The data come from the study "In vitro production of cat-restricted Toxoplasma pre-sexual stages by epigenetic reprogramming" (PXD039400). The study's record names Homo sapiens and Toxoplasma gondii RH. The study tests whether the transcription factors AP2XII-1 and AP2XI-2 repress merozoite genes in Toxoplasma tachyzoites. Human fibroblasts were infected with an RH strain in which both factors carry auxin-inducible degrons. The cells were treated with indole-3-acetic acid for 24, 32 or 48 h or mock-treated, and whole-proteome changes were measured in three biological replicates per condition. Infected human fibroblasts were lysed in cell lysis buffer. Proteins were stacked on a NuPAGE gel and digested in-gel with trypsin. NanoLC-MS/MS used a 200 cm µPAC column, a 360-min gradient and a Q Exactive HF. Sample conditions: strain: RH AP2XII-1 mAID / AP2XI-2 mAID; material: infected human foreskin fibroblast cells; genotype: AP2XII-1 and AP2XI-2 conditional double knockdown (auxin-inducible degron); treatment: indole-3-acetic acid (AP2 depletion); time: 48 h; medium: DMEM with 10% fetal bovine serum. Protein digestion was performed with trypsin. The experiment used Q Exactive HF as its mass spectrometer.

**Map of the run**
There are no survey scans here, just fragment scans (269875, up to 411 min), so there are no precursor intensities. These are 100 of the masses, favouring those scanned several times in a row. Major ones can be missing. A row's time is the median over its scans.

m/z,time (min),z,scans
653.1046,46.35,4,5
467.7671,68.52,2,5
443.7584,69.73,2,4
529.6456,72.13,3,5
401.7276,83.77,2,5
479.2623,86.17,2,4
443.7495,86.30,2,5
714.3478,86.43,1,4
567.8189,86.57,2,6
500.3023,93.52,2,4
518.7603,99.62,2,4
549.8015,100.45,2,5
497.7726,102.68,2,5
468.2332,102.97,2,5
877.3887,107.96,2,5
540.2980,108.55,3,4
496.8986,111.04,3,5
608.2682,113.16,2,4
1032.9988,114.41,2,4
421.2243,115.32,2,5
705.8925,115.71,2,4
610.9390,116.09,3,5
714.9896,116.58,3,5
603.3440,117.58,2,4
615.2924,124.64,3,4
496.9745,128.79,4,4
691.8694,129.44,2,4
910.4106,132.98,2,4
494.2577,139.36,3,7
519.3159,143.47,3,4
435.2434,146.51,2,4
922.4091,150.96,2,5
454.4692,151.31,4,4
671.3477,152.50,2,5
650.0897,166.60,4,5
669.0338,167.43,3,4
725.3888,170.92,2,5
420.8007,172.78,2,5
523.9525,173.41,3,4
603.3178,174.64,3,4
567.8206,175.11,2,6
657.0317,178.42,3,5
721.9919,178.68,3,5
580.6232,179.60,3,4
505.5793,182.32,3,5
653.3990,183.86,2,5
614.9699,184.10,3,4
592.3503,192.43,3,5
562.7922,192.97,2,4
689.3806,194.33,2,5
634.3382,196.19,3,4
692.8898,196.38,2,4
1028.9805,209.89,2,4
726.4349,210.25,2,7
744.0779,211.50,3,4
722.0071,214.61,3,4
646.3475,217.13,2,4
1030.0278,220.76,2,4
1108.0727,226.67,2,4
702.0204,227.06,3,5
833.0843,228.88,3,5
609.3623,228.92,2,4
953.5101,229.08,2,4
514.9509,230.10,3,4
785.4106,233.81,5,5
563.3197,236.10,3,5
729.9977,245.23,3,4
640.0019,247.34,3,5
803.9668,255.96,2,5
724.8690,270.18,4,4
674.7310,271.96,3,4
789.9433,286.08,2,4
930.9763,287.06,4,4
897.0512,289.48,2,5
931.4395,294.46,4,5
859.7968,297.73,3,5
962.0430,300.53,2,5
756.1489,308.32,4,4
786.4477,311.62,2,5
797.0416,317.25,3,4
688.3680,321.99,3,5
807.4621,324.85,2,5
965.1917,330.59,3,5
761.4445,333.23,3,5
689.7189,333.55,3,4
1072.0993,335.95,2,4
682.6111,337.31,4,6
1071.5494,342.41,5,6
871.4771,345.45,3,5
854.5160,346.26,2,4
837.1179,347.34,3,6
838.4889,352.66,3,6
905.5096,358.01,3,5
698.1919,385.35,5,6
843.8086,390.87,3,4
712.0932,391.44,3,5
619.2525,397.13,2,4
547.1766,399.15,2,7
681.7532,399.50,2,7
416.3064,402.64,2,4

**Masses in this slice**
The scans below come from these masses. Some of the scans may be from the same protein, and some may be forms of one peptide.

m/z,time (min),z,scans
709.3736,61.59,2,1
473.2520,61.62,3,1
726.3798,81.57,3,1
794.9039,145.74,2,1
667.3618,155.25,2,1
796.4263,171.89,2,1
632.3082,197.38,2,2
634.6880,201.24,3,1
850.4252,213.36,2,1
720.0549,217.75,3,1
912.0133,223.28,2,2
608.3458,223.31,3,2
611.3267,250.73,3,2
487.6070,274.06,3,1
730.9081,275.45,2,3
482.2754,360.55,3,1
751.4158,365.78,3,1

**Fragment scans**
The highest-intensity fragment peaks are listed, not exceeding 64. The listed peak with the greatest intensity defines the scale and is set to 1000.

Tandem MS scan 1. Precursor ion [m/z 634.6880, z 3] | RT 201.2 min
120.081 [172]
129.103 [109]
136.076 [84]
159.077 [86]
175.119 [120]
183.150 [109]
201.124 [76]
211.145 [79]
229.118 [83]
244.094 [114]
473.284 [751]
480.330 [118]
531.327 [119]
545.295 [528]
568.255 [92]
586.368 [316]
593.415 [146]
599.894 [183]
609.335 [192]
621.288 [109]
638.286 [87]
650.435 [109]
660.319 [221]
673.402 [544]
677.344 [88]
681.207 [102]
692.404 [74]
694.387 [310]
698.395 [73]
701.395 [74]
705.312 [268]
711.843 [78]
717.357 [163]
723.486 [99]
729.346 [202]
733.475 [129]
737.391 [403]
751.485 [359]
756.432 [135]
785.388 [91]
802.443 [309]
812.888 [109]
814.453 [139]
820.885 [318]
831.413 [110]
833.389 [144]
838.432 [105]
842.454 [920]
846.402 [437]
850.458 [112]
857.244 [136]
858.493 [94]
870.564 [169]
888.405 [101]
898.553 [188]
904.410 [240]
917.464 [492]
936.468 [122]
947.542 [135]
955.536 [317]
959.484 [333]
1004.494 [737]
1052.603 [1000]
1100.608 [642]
Fragment annotation:
175.119 → y1 +R
473.284 → y5
586.368 → y6 +L
673.402 → y7 +S
802.443 → y8 +E
917.464 → y9 +D
1004.494 → y10 +S
480.330 → b4
593.415 → b5 +L
650.435 → b6 +G
751.485 → b7 +T
898.553 → b8 +F
1100.608 → b10 +SD
733.475 → b7-H2O
723.486 → a7
120.081 → Imm-F
Top candidate: RPLLLGTFSDESLGGALR [0.99]
From: JmjC domain-containing protein C2orf60 (BN1205_075030, B6KBF1, Toxoplasma gondii)

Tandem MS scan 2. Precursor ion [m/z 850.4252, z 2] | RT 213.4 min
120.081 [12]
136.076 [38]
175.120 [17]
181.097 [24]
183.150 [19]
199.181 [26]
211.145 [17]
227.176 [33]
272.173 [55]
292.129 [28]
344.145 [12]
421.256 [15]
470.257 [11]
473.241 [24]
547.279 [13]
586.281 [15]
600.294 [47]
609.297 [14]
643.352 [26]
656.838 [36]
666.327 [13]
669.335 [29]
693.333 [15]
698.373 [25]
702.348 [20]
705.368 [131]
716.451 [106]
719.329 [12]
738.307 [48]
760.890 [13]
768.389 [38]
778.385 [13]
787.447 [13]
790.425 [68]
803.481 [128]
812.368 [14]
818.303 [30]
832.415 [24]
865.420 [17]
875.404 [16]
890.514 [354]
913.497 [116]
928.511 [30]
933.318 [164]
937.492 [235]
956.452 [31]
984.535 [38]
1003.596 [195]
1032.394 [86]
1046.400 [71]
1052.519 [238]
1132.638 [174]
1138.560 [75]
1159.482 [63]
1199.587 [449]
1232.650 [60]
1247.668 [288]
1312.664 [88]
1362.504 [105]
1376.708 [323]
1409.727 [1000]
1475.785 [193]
Fragment annotation:
175.120 → y1 +R
272.173 → y2 +P
600.294 → b5
1199.587 → b10
Top candidate: EVIEEASERRGGDPR [0.25]; alternatively GLSAKATEEDHERTR [0.15]; alternatively anything else [0.60]
More than one peptide fits the precursor and some of the fragments.
From: DNA 3'-5' helicase (BN1205_028300, A0A125YH47, Toxoplasma gondii), if the peptide is right
Another precursor seems to contribute: YQPLFDFFNKEPR, charge 2, m/z 850.93; its peaks: b2 292.129, y5 643.352, y6 790.425, y7 937.492, y8 1052.519, y10 1312.664, y11 1409.727

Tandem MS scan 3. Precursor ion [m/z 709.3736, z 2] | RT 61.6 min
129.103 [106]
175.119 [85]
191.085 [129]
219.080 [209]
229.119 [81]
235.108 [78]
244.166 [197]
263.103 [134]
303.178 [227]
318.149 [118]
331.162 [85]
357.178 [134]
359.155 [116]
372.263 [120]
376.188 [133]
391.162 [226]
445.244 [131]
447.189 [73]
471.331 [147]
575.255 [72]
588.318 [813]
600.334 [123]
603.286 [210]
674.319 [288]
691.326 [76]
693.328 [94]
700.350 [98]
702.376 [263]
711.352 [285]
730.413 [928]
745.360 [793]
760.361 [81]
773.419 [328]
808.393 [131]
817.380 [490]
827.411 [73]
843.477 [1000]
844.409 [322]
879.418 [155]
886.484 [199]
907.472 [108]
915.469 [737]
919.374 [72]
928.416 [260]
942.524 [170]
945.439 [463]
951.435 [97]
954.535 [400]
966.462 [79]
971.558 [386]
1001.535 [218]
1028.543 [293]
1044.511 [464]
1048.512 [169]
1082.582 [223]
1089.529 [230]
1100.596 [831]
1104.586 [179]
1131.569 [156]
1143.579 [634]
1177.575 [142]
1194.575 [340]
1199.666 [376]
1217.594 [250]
Fragment annotation:
244.166 → y2 +PK
372.263 → y3 +K
471.331 → y4 +V
730.413 → y7 +GSD
971.558 → y9 +QL
1100.596 → y10 +E
1199.666 → y11 +V
600.334 → y11²⁺
219.080 → b2 +SM
318.149 → b3 +V
447.189 → b4 +E
575.255 → b5 +Q
745.360 → b7 +LG
129.103 → y1-H2O
954.535 → y9-NH3
1082.582 → y10-H2O
191.085 → a2
357.178 → int(VEQ)
359.155 → int(GSDV)
Top candidate: SMVEQLGSDVKPK [0.99]
From: Transmembrane protein (TGRH88_037470, A0A7J6K7B8, Toxoplasma gondii)
Another precursor seems to contribute: FQDLAVAAGGADQR, charge 2, m/z 709.85; its peaks: y1 175.119, y2 303.178, b3 391.162, y6 603.286, y7 674.319, y10 915.469, y12 1143.579

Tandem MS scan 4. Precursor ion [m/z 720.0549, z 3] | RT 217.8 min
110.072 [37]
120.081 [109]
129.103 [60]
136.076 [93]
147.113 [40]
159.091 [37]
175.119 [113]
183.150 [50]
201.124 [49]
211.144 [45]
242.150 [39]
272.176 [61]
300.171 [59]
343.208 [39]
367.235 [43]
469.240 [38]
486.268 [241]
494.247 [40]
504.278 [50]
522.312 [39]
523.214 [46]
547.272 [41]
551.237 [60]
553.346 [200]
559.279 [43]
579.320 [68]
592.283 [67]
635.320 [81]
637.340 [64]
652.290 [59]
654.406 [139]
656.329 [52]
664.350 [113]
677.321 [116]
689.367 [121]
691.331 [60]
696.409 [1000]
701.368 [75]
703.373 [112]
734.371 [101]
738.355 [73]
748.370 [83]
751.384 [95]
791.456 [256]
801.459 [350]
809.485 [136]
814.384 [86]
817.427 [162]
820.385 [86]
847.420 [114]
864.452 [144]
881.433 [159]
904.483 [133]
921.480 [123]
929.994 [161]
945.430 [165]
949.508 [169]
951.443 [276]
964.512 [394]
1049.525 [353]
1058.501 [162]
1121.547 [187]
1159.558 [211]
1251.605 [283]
Fragment annotation:
175.119 → y1 +R
486.268 → y4 +PVD
696.409 → y6 +PI
809.485 → y7 +L
929.994 → y18²⁺
300.171 → b2 +LW
559.279 → b5 +MGA
951.443 → b9
1121.547 → b11 +AV
469.240 → y4-NH3
791.456 → y15-H2O²⁺
921.480 → y18-NH3²⁺
272.176 → a2
635.320 → int(PHTAVE)
110.072 → Imm-H
159.091 → Imm-W
Top candidate: LWMGAGPHTAVEVLPIPVDR [0.85]; alternatively anything else [0.15]
From: Cwfj family protein (BN1205_062030, V4Z6A8, Toxoplasma gondii)

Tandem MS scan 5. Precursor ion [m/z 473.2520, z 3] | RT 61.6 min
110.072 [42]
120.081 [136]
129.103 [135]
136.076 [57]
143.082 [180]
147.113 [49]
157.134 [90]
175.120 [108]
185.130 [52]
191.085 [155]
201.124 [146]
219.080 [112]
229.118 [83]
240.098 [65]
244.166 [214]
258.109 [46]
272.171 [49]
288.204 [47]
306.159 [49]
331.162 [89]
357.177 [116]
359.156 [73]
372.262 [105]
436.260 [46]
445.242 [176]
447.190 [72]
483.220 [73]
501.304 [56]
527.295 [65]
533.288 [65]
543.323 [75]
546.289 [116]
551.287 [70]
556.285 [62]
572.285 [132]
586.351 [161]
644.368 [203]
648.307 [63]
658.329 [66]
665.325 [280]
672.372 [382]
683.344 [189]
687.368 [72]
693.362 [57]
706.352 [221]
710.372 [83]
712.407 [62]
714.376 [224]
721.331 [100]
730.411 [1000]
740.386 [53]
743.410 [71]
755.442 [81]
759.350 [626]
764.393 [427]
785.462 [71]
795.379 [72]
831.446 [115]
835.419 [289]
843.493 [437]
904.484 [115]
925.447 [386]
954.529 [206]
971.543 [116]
Same neutral mass as scan 3, at another charge and at about the same time. Recurring here: that scan's b2, b4, y2, y3, y7 and y9.
Fragment annotation:
147.113 → y1 +K
244.166 → y2 +P
372.262 → y3 +K
586.351 → y5 +DV
730.411 → y7 +GS
843.493 → y8 +L
971.543 → y9 +Q
219.080 → b2 +SM
447.190 → b4 +VE
129.103 → y1-H2O
712.407 → y7-H2O
954.529 → y9-NH3
191.085 → a2
357.177 → int(VEQ)
359.156 → int(GSDV)
Top candidate: SMVEQLGSDVKPK [0.99]
From: Transmembrane protein (TGRH88_037470, A0A7J6K7B8, Toxoplasma gondii)

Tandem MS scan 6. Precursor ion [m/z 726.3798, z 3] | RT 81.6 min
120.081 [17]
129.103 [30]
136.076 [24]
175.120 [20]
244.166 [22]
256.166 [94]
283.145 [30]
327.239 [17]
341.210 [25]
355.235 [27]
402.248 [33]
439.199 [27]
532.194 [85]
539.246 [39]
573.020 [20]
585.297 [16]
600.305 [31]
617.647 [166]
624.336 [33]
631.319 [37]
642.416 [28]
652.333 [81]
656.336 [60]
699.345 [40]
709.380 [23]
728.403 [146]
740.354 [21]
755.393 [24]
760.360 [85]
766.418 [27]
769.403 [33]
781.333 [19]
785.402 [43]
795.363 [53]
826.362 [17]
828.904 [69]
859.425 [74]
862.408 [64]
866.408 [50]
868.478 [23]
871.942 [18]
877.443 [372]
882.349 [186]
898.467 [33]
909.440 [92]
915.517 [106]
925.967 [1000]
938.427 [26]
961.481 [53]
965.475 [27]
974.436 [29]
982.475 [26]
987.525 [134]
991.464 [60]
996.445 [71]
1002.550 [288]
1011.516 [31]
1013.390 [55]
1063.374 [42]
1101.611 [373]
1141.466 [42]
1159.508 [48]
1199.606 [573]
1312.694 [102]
Fragment annotation:
175.120 → y1 +R
402.248 → y3 +VQ
631.319 → y5 +ND
760.360 → y6 +E
859.425 → y7 +V
987.525 → y8 +K
1199.606 → y10 +PD
600.305 → y10²⁺
1312.694 → y11 +L
785.402 → y14²⁺ +GAE
877.443 → y16²⁺ +PS
925.967 → y17²⁺ +P
961.481 → y18²⁺ +A
256.166 → b3 +GVV
129.103 → a2
539.246 → int(PPSGAE)
Top candidate: GVVAPPSGAELPDKVENDVQR [0.99]
From: Programmed cell death protein 2, c-terminal domain-containing protein (TGRH88_017150, A0A7J6KDZ6, Toxoplasma gondii)

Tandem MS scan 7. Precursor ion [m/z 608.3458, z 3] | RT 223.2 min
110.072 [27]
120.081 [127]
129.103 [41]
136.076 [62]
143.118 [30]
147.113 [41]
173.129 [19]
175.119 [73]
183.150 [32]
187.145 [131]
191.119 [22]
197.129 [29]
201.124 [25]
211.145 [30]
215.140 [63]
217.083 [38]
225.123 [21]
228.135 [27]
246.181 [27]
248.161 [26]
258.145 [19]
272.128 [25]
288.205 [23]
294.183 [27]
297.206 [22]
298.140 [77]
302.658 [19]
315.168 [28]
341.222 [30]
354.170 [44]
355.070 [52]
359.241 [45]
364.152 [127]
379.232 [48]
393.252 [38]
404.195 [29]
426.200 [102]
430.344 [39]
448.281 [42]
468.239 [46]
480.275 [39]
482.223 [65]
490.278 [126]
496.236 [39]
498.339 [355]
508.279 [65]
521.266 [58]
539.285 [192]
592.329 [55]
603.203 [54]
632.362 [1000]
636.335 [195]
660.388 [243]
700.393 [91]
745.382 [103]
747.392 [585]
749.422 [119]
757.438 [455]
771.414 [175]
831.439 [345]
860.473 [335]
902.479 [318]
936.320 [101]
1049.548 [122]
Fragment annotation:
147.113 → y1 +K
248.161 → y2 +T
448.281 → y4 +SL
632.362 → y6 +PS
747.392 → y7 +D
860.473 → y8 +I
215.140 → b2 +TL
129.103 → y1-H2O
197.129 → b2-H2O
294.183 → b3-H2O
187.145 → a2
298.140 → int(PAE)
379.232 → int(PLPA)
426.200 → int(PAEQ)
508.279 → int(PLPAE)
539.285 → int(PAEQL)
636.335 → int(PLPAEQ)
Top candidate: TLPLPAEQLIDPSSLTK [0.90]
From: Transmembrane protein (TGRH88_037470, A0A7J6K7B8, Toxoplasma gondii)

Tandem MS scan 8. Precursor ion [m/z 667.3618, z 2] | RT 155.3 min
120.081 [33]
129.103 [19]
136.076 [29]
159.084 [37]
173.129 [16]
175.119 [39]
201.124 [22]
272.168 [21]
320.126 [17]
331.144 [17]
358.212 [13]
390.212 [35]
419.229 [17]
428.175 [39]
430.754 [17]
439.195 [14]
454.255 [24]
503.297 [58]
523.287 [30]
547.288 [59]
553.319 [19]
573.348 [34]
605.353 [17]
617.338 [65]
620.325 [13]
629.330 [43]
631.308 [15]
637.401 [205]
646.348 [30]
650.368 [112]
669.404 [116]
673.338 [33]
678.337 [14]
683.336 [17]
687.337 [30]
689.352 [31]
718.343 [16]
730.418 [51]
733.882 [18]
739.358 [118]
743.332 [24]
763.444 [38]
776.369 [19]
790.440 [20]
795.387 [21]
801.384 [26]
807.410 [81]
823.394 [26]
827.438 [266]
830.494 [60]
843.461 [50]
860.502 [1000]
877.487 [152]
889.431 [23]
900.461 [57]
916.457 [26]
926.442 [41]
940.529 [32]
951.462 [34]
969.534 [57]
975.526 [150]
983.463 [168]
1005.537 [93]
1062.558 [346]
Fragment annotation:
175.119 → y1 +R
390.212 → y4 +AGS
503.297 → y5 +L
650.368 → y6 +F
763.444 → y7 +L
860.502 → y8 +P
430.754 → y8²⁺
975.526 → y9 +D
1062.558 → y10 +S
843.461 → y8-NH3
173.129 → int(LS-CO)
201.124 → int(LS)
358.212 → int(PLF)
120.081 → Imm-F
Top candidate: TGLSDPLFLAGSR [0.99]
From: Cwfj family protein (BN1205_062030, V4Z6A8, Toxoplasma gondii)

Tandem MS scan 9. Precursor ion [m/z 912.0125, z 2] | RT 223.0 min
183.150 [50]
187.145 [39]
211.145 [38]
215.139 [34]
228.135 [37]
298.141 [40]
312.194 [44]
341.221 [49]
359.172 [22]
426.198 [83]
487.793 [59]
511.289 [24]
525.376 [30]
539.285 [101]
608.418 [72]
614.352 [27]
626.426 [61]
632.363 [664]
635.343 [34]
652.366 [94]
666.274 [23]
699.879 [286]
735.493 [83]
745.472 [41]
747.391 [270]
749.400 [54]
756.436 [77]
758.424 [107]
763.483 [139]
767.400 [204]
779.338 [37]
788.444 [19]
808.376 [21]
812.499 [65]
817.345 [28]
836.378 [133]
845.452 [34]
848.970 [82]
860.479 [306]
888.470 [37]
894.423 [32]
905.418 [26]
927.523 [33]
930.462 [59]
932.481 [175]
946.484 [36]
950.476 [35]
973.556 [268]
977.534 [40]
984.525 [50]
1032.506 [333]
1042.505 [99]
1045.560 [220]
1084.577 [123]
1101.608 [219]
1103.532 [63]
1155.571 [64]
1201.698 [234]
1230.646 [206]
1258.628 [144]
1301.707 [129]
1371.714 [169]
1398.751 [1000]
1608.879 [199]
The same neutral mass as scan 7, at another charge and at about the same time. Recurring here: that scan's b2, y6, y7 and y8.
Fragment annotation:
632.363 → y6
747.391 → y7 +D
860.479 → y8 +I
973.556 → y9 +L
1101.608 → y10 +Q
1230.646 → y11 +E
1301.707 → y12 +A
1398.751 → y13 +P
699.879 → y13²⁺
1608.879 → y15 +PL
215.139 → b2 +TL
312.194 → b3 +P
614.352 → y6-H2O
1084.577 → y10-NH3
187.145 → a2
183.150 → int(LP-CO)
211.145 → int(LP)
298.141 → int(PAE)
426.198 → int(PAEQ)
539.285 → int(PAEQL)
652.366 → int(PAEQLI)
Top candidate: TLPLPAEQLIDPSSLTK [0.99]
From: Transmembrane protein (TGRH88_037470, A0A7J6K7B8, Toxoplasma gondii)

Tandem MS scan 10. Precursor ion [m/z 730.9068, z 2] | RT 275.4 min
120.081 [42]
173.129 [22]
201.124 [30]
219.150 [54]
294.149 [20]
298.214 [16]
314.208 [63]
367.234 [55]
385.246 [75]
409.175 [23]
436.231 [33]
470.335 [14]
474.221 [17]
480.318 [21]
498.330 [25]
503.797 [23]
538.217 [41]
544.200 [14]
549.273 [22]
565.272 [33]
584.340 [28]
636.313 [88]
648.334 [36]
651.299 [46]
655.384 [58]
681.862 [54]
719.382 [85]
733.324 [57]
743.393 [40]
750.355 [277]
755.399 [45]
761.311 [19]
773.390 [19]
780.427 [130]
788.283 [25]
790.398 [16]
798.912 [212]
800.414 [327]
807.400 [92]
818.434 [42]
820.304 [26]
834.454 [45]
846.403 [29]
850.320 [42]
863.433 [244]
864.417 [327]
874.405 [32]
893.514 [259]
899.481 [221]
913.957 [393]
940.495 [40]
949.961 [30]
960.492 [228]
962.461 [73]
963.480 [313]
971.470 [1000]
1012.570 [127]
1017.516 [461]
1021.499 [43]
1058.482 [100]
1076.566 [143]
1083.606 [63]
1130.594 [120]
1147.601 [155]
Fragment annotation:
294.149 → y2 +M(ox)K
409.175 → y3 +D
538.217 → y4 +E
651.299 → y5 +L
807.400 → y7 +GV
864.417 → y8 +G
963.480 → y9 +V
1076.566 → y10 +L
1147.601 → y11 +A
201.124 → b2 +SI
314.208 → b3 +L
385.246 → b4 +A
498.330 → b5 +L
474.221 → y4-CH4SO
743.393 → y7-CH4SO
800.414 → y8-CH4SO
846.403 → y8-H2O
899.481 → y9-CH4SO
1012.570 → y10-CH4SO
1083.606 → y11-CH4SO
367.234 → b4-H2O
480.318 → b5-H2O
173.129 → a2
470.335 → a5
298.214 → int(ILA)
Top candidate: SILALVGGVLEDM(ox)K [0.99]
From: Transmembrane protein (TGRH88_037470, A0A7J6K7B8, Toxoplasma gondii)

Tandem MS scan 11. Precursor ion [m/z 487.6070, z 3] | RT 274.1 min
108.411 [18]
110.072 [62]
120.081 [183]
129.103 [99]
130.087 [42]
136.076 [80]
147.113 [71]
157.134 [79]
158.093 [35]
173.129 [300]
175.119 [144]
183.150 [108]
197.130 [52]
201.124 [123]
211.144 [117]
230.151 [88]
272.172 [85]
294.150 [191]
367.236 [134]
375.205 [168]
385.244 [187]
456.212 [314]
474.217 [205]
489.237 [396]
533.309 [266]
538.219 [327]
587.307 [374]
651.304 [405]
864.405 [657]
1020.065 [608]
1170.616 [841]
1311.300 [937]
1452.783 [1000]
The same neutral mass as scan 10, in a different charge state. Recurring here: that scan's b2, b4, y2, y4 and y5.
Fragment annotation:
147.113 → y1 +K
294.150 → y2 +M(ox)
538.219 → y4 +ED
651.304 → y5 +L
201.124 → b2 +SI
385.244 → b4 +LA
129.103 → y1-H2O
130.087 → y1-NH3
230.151 → y2-CH4SO
587.307 → y5-CH4SO
367.236 → b4-H2O
173.129 → a2
Top candidate: SILALVGGVLEDM(ox)K [0.99]
From: Transmembrane protein (TGRH88_037470, A0A7J6K7B8, Toxoplasma gondii)

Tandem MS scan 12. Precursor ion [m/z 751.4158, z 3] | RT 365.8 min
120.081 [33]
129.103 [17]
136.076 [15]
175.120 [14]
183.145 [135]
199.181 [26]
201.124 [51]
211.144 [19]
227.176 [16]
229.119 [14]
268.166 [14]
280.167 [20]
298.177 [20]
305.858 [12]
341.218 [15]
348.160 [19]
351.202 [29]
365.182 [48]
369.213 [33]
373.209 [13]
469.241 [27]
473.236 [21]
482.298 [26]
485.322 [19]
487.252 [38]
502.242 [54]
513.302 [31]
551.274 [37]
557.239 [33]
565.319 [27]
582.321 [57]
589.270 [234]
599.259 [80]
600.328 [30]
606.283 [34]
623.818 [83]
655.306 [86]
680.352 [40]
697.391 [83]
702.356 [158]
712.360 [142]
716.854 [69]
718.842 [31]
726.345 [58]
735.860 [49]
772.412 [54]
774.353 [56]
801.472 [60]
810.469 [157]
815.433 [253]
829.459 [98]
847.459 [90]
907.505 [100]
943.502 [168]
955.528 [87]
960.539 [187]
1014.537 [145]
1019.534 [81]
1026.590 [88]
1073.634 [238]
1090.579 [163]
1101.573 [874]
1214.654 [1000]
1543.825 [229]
Fragment annotation:
365.182 → y2 +W(diox)K
502.242 → y3 +H
589.270 → y4 +S
702.356 → y5 +I
943.502 → y7 +QL
1014.537 → y8 +A
1101.573 → y9 +S
1214.654 → y10 +L
229.119 → b2 +EV
129.103 → y1-H2O
348.160 → y2-NH3
955.528 → y17-NH3²⁺
201.124 → a2
298.177 → a3
199.181 → int(IL-CO)
211.144 → int(PL)
227.176 → int(IL)
341.218 → int(NIL)
369.213 → int(PLSA)
373.209 → int(SALT)
482.298 → int(PLSAL)
Top candidate: EVPLSALTNILSAQLISHW(diox)K [0.75]; alternatively anything else [0.25]
From: Plasminogen activator inhibitor 1 (SERPINE1, P05121, Homo sapiens), if the peptide is right

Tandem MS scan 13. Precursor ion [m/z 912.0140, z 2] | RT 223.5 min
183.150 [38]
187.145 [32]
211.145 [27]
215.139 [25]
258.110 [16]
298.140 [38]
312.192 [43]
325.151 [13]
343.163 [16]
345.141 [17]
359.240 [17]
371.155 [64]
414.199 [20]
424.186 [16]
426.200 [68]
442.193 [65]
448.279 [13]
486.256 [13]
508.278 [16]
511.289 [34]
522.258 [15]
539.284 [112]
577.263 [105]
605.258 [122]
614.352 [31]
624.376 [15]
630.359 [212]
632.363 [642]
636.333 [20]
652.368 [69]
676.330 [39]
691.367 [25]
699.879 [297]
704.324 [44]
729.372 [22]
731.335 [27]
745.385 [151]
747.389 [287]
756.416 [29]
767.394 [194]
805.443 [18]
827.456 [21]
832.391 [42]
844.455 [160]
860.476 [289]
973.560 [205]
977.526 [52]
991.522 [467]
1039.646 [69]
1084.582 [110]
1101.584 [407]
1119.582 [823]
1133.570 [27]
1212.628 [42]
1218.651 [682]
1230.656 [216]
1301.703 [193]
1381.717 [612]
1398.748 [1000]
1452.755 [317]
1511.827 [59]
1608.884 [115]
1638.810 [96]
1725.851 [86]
The same neutral mass as scan 7, in a different charge state and at about the same time. Recurring here: scan 7's b2, y4, y6, y7 and y8.
Fragment annotation:
448.279 → y4
632.363 → y6 +PS
747.389 → y7 +D
860.476 → y8 +I
973.560 → y9 +L
1230.656 → y11 +EQ
1301.703 → y12 +A
1398.748 → y13 +P
699.879 → y13²⁺
1511.827 → y14 +L
756.416 → y14²⁺
1608.884 → y15 +P
215.139 → b2 +TL
312.192 → b3 +P
614.352 → y6-H2O
729.372 → y7-H2O
1084.582 → y10-NH3
1381.717 → y13-NH3
691.367 → y13-NH3²⁺
187.145 → a2
183.150 → int(LP-CO)
211.145 → int(LP)
258.110 → int(EQ)
298.140 → int(PAE)
426.200 → int(PAEQ)
486.256 → int(PSSLT)
508.278 → int(PLPAE)
539.284 → int(PAEQL)
636.333 → int(PLPAEQ)
652.368 → int(PAEQLI)
Top candidate: TLPLPAEQLIDPSSLTK [0.99]
From: Transmembrane protein (TGRH88_037470, A0A7J6K7B8, Toxoplasma gondii)

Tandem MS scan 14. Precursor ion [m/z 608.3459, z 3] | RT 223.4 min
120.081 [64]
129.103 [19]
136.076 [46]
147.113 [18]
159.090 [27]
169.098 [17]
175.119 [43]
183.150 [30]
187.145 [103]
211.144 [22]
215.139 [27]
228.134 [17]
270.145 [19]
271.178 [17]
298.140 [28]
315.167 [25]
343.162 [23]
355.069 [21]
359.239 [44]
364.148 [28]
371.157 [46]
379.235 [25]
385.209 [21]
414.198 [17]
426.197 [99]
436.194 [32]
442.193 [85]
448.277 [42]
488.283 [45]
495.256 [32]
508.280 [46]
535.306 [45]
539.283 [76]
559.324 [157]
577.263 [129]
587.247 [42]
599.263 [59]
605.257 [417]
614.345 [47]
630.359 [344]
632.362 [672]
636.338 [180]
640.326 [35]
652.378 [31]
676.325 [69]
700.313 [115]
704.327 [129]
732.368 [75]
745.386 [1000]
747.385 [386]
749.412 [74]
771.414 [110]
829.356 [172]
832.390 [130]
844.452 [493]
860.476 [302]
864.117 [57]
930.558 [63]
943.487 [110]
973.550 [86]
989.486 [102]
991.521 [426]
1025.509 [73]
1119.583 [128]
Same precursor as scan 7 and at about the same time. The peaks in common include that scan's b2, y1, y4, y6, y7 and y8.
Fragment annotation:
147.113 → y1 +K
448.277 → y4 +SLT
535.306 → y5 +S
632.362 → y6 +P
747.385 → y7 +D
860.476 → y8 +I
973.550 → y9 +L
215.139 → b2 +TL
129.103 → y1-H2O
614.345 → y6-H2O
187.145 → a2
298.140 → int(PAE)
379.235 → int(PLPA)
385.209 → int(PSSL)
426.197 → int(PAEQ)
508.280 → int(PLPAE)
539.283 → int(PAEQL)
636.338 → int(PLPAEQ)
Top candidate: TLPLPAEQLIDPSSLTK [0.99]
From: Transmembrane protein (TGRH88_037470, A0A7J6K7B8, Toxoplasma gondii)

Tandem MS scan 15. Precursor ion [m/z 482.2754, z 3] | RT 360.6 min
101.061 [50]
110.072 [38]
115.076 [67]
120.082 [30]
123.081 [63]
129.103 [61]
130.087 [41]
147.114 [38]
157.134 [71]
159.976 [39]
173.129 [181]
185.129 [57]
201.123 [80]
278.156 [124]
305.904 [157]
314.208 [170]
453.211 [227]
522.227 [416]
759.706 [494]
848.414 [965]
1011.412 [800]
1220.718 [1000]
Against scan 10, this peptide measures about 15.99 Da lighter. Shared peaks include that scan's b2 and b3. Moved by the same mass: that scan's y2 to 278.156, y4 to 522.227, y8 to 848.414.
Fragment annotation:
147.114 → y1 +K
278.156 → y2 +M
522.227 → y4 +ED
848.414 → y8
201.123 → b2 +SI
314.208 → b3 +L
129.103 → y1-H2O
130.087 → y1-NH3
173.129 → a2
Top candidate: SILALVGGVLEDMK [0.90]
From: Transmembrane protein (TGRH88_037470, A0A7J6K7B8, Toxoplasma gondii)

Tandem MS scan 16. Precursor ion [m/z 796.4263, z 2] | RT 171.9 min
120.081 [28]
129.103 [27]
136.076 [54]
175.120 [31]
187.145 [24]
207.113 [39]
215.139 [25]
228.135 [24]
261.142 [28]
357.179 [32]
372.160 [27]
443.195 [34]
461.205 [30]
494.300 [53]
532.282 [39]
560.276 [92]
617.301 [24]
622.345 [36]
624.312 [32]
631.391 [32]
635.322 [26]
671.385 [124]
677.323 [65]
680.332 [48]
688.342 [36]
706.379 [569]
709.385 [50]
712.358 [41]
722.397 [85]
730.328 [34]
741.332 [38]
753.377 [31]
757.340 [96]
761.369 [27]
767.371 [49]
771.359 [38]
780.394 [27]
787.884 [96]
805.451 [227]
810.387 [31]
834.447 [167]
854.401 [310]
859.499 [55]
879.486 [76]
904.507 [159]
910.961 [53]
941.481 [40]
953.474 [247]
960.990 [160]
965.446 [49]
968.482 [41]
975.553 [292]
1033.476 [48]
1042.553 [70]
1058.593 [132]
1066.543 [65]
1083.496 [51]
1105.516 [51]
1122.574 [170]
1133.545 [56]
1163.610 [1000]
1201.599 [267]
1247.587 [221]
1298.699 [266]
Fragment annotation:
494.300 → y4
706.379 → y6 +PD
805.451 → y7 +V
904.507 → y8 +V
975.553 → y9 +A
1122.574 → y10 +M(ox)
228.135 → b3 +AGV
357.179 → b4 +E
617.301 → b6 +LM(ox)
688.342 → b7 +A
129.103 → y1-H2O
1058.593 → y10-CH4SO
461.205 → int(ELM(ox)A)
560.276 → int(PDTFV)
120.081 → Imm-F
Top candidate: AGVELM(ox)AVVPDTFVK [0.99]
From: Immune mapped protein 2 N-terminal domain-containing protein (BN1205_066910, A0A125YIU5, Toxoplasma gondii)

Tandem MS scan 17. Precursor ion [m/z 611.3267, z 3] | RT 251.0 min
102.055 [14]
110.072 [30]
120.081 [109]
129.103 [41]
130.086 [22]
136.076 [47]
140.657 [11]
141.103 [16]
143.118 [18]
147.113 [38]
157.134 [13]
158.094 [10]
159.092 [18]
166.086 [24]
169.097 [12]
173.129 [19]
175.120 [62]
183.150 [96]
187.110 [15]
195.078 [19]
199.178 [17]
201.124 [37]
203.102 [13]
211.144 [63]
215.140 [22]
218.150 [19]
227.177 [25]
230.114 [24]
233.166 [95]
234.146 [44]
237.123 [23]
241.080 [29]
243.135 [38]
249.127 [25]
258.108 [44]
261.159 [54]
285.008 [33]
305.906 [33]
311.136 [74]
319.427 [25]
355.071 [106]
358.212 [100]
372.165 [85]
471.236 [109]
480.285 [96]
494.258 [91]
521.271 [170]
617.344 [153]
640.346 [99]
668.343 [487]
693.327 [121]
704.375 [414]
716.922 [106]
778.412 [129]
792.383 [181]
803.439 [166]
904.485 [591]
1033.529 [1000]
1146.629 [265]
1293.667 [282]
Fragment annotation:
147.113 → y1 +K
234.146 → y2 +S
480.285 → y4 +FV
617.344 → y5 +H
704.375 → y6 +S
803.439 → y7 +V
904.485 → y8 +T
1033.529 → y9 +E
1146.629 → y10 +I
1293.667 → y11 +F
258.108 → b2 +QE
129.103 → y1-H2O
130.086 → y1-NH3
241.080 → b2-NH3
311.136 → b3-H2O
521.271 → b5-H2O
668.343 → b6-H2O
230.114 → a2
141.103 → int(AP-CO)
169.097 → int(AP)
173.129 → int(TV-CO)
183.150 → int(PI-CO)
187.110 → int(VS)
201.124 → int(TV)
211.144 → int(PI)
215.140 → int(IE-CO)
233.166 → int(IF-CO)
243.135 → int(IE)
261.159 → int(IF)
358.212 → int(PIF)
372.165 → int(SHF)
471.236 → int(VSHF)
102.055 → Imm-E
110.072 → Imm-H
120.081 → Imm-F
Top candidate: QEAPIFIETVSHFVSK [0.99]
From: Cwfj family protein (BN1205_062030, V4Z6A8, Toxoplasma gondii)

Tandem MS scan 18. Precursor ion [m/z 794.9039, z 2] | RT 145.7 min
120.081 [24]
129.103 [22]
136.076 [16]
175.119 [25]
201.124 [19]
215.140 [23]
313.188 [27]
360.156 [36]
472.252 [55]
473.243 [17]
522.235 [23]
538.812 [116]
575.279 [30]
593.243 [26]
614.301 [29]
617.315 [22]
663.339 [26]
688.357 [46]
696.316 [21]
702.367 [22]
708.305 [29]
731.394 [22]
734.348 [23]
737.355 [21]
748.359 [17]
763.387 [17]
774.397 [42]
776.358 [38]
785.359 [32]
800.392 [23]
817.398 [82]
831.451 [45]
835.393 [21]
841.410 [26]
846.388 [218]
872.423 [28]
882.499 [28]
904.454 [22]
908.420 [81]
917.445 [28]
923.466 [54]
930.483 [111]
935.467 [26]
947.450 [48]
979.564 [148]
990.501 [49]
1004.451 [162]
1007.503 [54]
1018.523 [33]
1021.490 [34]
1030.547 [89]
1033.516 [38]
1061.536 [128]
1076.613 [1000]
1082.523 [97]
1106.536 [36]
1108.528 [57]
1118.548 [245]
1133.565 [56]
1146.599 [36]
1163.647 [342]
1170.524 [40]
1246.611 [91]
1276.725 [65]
Fragment annotation:
175.119 → y1 +R
575.279 → y5
688.357 → y6 +L
817.398 → y7 +E
930.483 → y8 +L
1061.536 → y9 +M
1118.548 → y10 +G
1246.611 → y11 +Q
800.392 → y7-NH3
201.124 → a2
Top candidate: EVIQGMLELSPTDR selected as M+1 [0.90]
From: Cwfj family protein (BN1205_062030, V4Z6A8, Toxoplasma gondii)

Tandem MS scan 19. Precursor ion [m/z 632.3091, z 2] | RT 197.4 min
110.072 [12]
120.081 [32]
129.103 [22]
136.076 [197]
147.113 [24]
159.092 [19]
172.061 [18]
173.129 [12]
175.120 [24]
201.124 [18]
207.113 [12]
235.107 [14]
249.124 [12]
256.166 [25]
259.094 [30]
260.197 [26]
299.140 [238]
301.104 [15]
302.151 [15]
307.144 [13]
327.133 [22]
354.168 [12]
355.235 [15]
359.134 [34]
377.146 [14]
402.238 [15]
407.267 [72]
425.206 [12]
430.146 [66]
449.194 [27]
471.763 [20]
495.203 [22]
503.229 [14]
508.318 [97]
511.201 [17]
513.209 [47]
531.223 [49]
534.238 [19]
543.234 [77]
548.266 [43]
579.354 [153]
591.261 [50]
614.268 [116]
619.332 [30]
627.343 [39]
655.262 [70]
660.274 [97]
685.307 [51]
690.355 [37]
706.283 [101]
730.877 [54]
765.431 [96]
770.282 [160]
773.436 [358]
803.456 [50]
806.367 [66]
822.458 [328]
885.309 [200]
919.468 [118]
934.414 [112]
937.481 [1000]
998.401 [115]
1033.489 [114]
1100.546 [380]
Fragment annotation:
147.113 → y1 +K
260.197 → y2 +L
407.267 → y3 +F
508.318 → y4 +T
579.354 → y5 +A
765.431 → y6 +W
822.458 → y7 +G
937.481 → y8 +D
1100.546 → y9 +Y
327.133 → b2 +YY
129.103 → y1-H2O
919.468 → y8-H2O
299.140 → a2
249.124 → int(TF)
359.134 → int(DGW)
120.081 → Imm-F
136.076 → Imm-Y
159.092 → Imm-W
Top candidate: YYDGWATFLK [0.99]
From: Immune mapped protein 2 N-terminal domain-containing protein (BN1205_066910, A0A125YIU5, Toxoplasma gondii)

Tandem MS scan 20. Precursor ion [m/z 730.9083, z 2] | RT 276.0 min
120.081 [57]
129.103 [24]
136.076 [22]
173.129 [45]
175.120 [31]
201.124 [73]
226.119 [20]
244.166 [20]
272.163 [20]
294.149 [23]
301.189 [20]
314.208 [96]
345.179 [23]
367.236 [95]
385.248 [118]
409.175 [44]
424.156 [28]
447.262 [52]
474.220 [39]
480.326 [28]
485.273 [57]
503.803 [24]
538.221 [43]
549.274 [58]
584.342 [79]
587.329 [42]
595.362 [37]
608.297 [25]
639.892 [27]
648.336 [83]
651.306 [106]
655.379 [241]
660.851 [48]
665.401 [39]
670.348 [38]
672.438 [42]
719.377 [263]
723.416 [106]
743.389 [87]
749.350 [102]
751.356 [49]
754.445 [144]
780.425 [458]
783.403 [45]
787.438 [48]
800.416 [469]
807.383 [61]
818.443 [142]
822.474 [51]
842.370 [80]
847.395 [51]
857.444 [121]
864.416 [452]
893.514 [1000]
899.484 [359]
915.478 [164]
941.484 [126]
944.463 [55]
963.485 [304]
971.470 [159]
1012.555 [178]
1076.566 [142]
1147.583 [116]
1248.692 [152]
The same neutral mass as scan 11, in a different charge state, but 2 min later. The peaks in common include scan 11's b2, b4, y2, y4 and y5.
Fragment annotation:
294.149 → y2 +M(ox)K
409.175 → y3 +D
538.221 → y4 +E
651.306 → y5 +L
807.383 → y7 +GV
864.416 → y8 +G
963.485 → y9 +V
1076.566 → y10 +L
201.124 → b2 +SI
314.208 → b3 +L
385.248 → b4 +A
129.103 → y1-H2O
345.179 → y3-CH4SO
474.220 → y4-CH4SO
800.416 → y8-CH4SO
847.395 → y8-NH3
899.484 → y9-CH4SO
367.236 → b4-H2O
480.326 → b5-H2O
173.129 → a2
Top candidate: SILALVGGVLEDM(ox)K [0.99]
From: Transmembrane protein (TGRH88_037470, A0A7J6K7B8, Toxoplasma gondii)

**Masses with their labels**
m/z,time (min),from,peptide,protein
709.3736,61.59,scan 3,SMVEQLGSDVKPK,Transmembrane protein (A0A7J6K7B8)
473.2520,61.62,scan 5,SMVEQLGSDVKPK,Transmembrane protein (A0A7J6K7B8)
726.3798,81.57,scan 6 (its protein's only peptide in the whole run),GVVAPPSGAELPDKVENDVQR,"Programmed cell death protein 2, c-terminal domain-containing protein (A0A7J6KDZ6) (rests on one peptide)"
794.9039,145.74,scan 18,EVIQGMLELSPTDR selected as M+1,Cwfj family protein (V4Z6A8)
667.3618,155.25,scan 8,TGLSDPLFLAGSR,Cwfj family protein (V4Z6A8)
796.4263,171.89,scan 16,AGVELM(ox)AVVPDTFVK,Immune mapped protein 2 N-terminal domain-containing protein (A0A125YIU5)
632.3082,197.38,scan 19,YYDGWATFLK,Immune mapped protein 2 N-terminal domain-containing protein (A0A125YIU5)
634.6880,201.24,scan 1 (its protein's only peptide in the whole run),RPLLLGTFSDESLGGALR,JmjC domain-containing protein C2orf60 (B6KBF1) (rests on one peptide)
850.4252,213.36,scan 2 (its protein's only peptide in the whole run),EVIEEASERRGGDPR (only a guess),"DNA 3'-5' helicase (A0A125YH47), if the peptide is right (rests on one peptide)"
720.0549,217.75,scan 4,LWMGAGPHTAVEVLPIPVDR,Cwfj family protein (V4Z6A8)
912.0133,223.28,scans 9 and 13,TLPLPAEQLIDPSSLTK,Transmembrane protein (A0A7J6K7B8)
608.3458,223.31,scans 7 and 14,TLPLPAEQLIDPSSLTK,Transmembrane protein (A0A7J6K7B8)
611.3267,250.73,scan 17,QEAPIFIETVSHFVSK,Cwfj family protein (V4Z6A8)
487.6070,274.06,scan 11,SILALVGGVLEDM(ox)K,Transmembrane protein (A0A7J6K7B8)
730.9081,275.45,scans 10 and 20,SILALVGGVLEDM(ox)K,Transmembrane protein (A0A7J6K7B8)
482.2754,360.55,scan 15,SILALVGGVLEDMK,Transmembrane protein (A0A7J6K7B8)
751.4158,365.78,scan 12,EVPLSALTNILSAQLISHW(diox)K (uncertain),"SERPINE1, if the peptide is right"

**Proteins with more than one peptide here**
- Scans 3, 5, 7, 9, 10, 11, 13, 14, 15 and 20: 3 peptides of Transmembrane protein (TGRH88_037470, A0A7J6K7B8, Toxoplasma gondii). These scans cover residues 444-470 and 477-493 of its 1350 residues.
- Scans 4, 8, 17 and 18: 4 peptides of Cwfj family protein (BN1205_062030, V4Z6A8, Toxoplasma gondii). These scans cover residues 386-398, 671-686, 689-708 and 780-793 of its 821 residues.
- Scans 16 and 19: 2 peptides of Immune mapped protein 2 N-terminal domain-containing protein (BN1205_066910, A0A125YIU5, Toxoplasma gondii). These scans cover residues 218-227 and 272-286 of its 315 residues.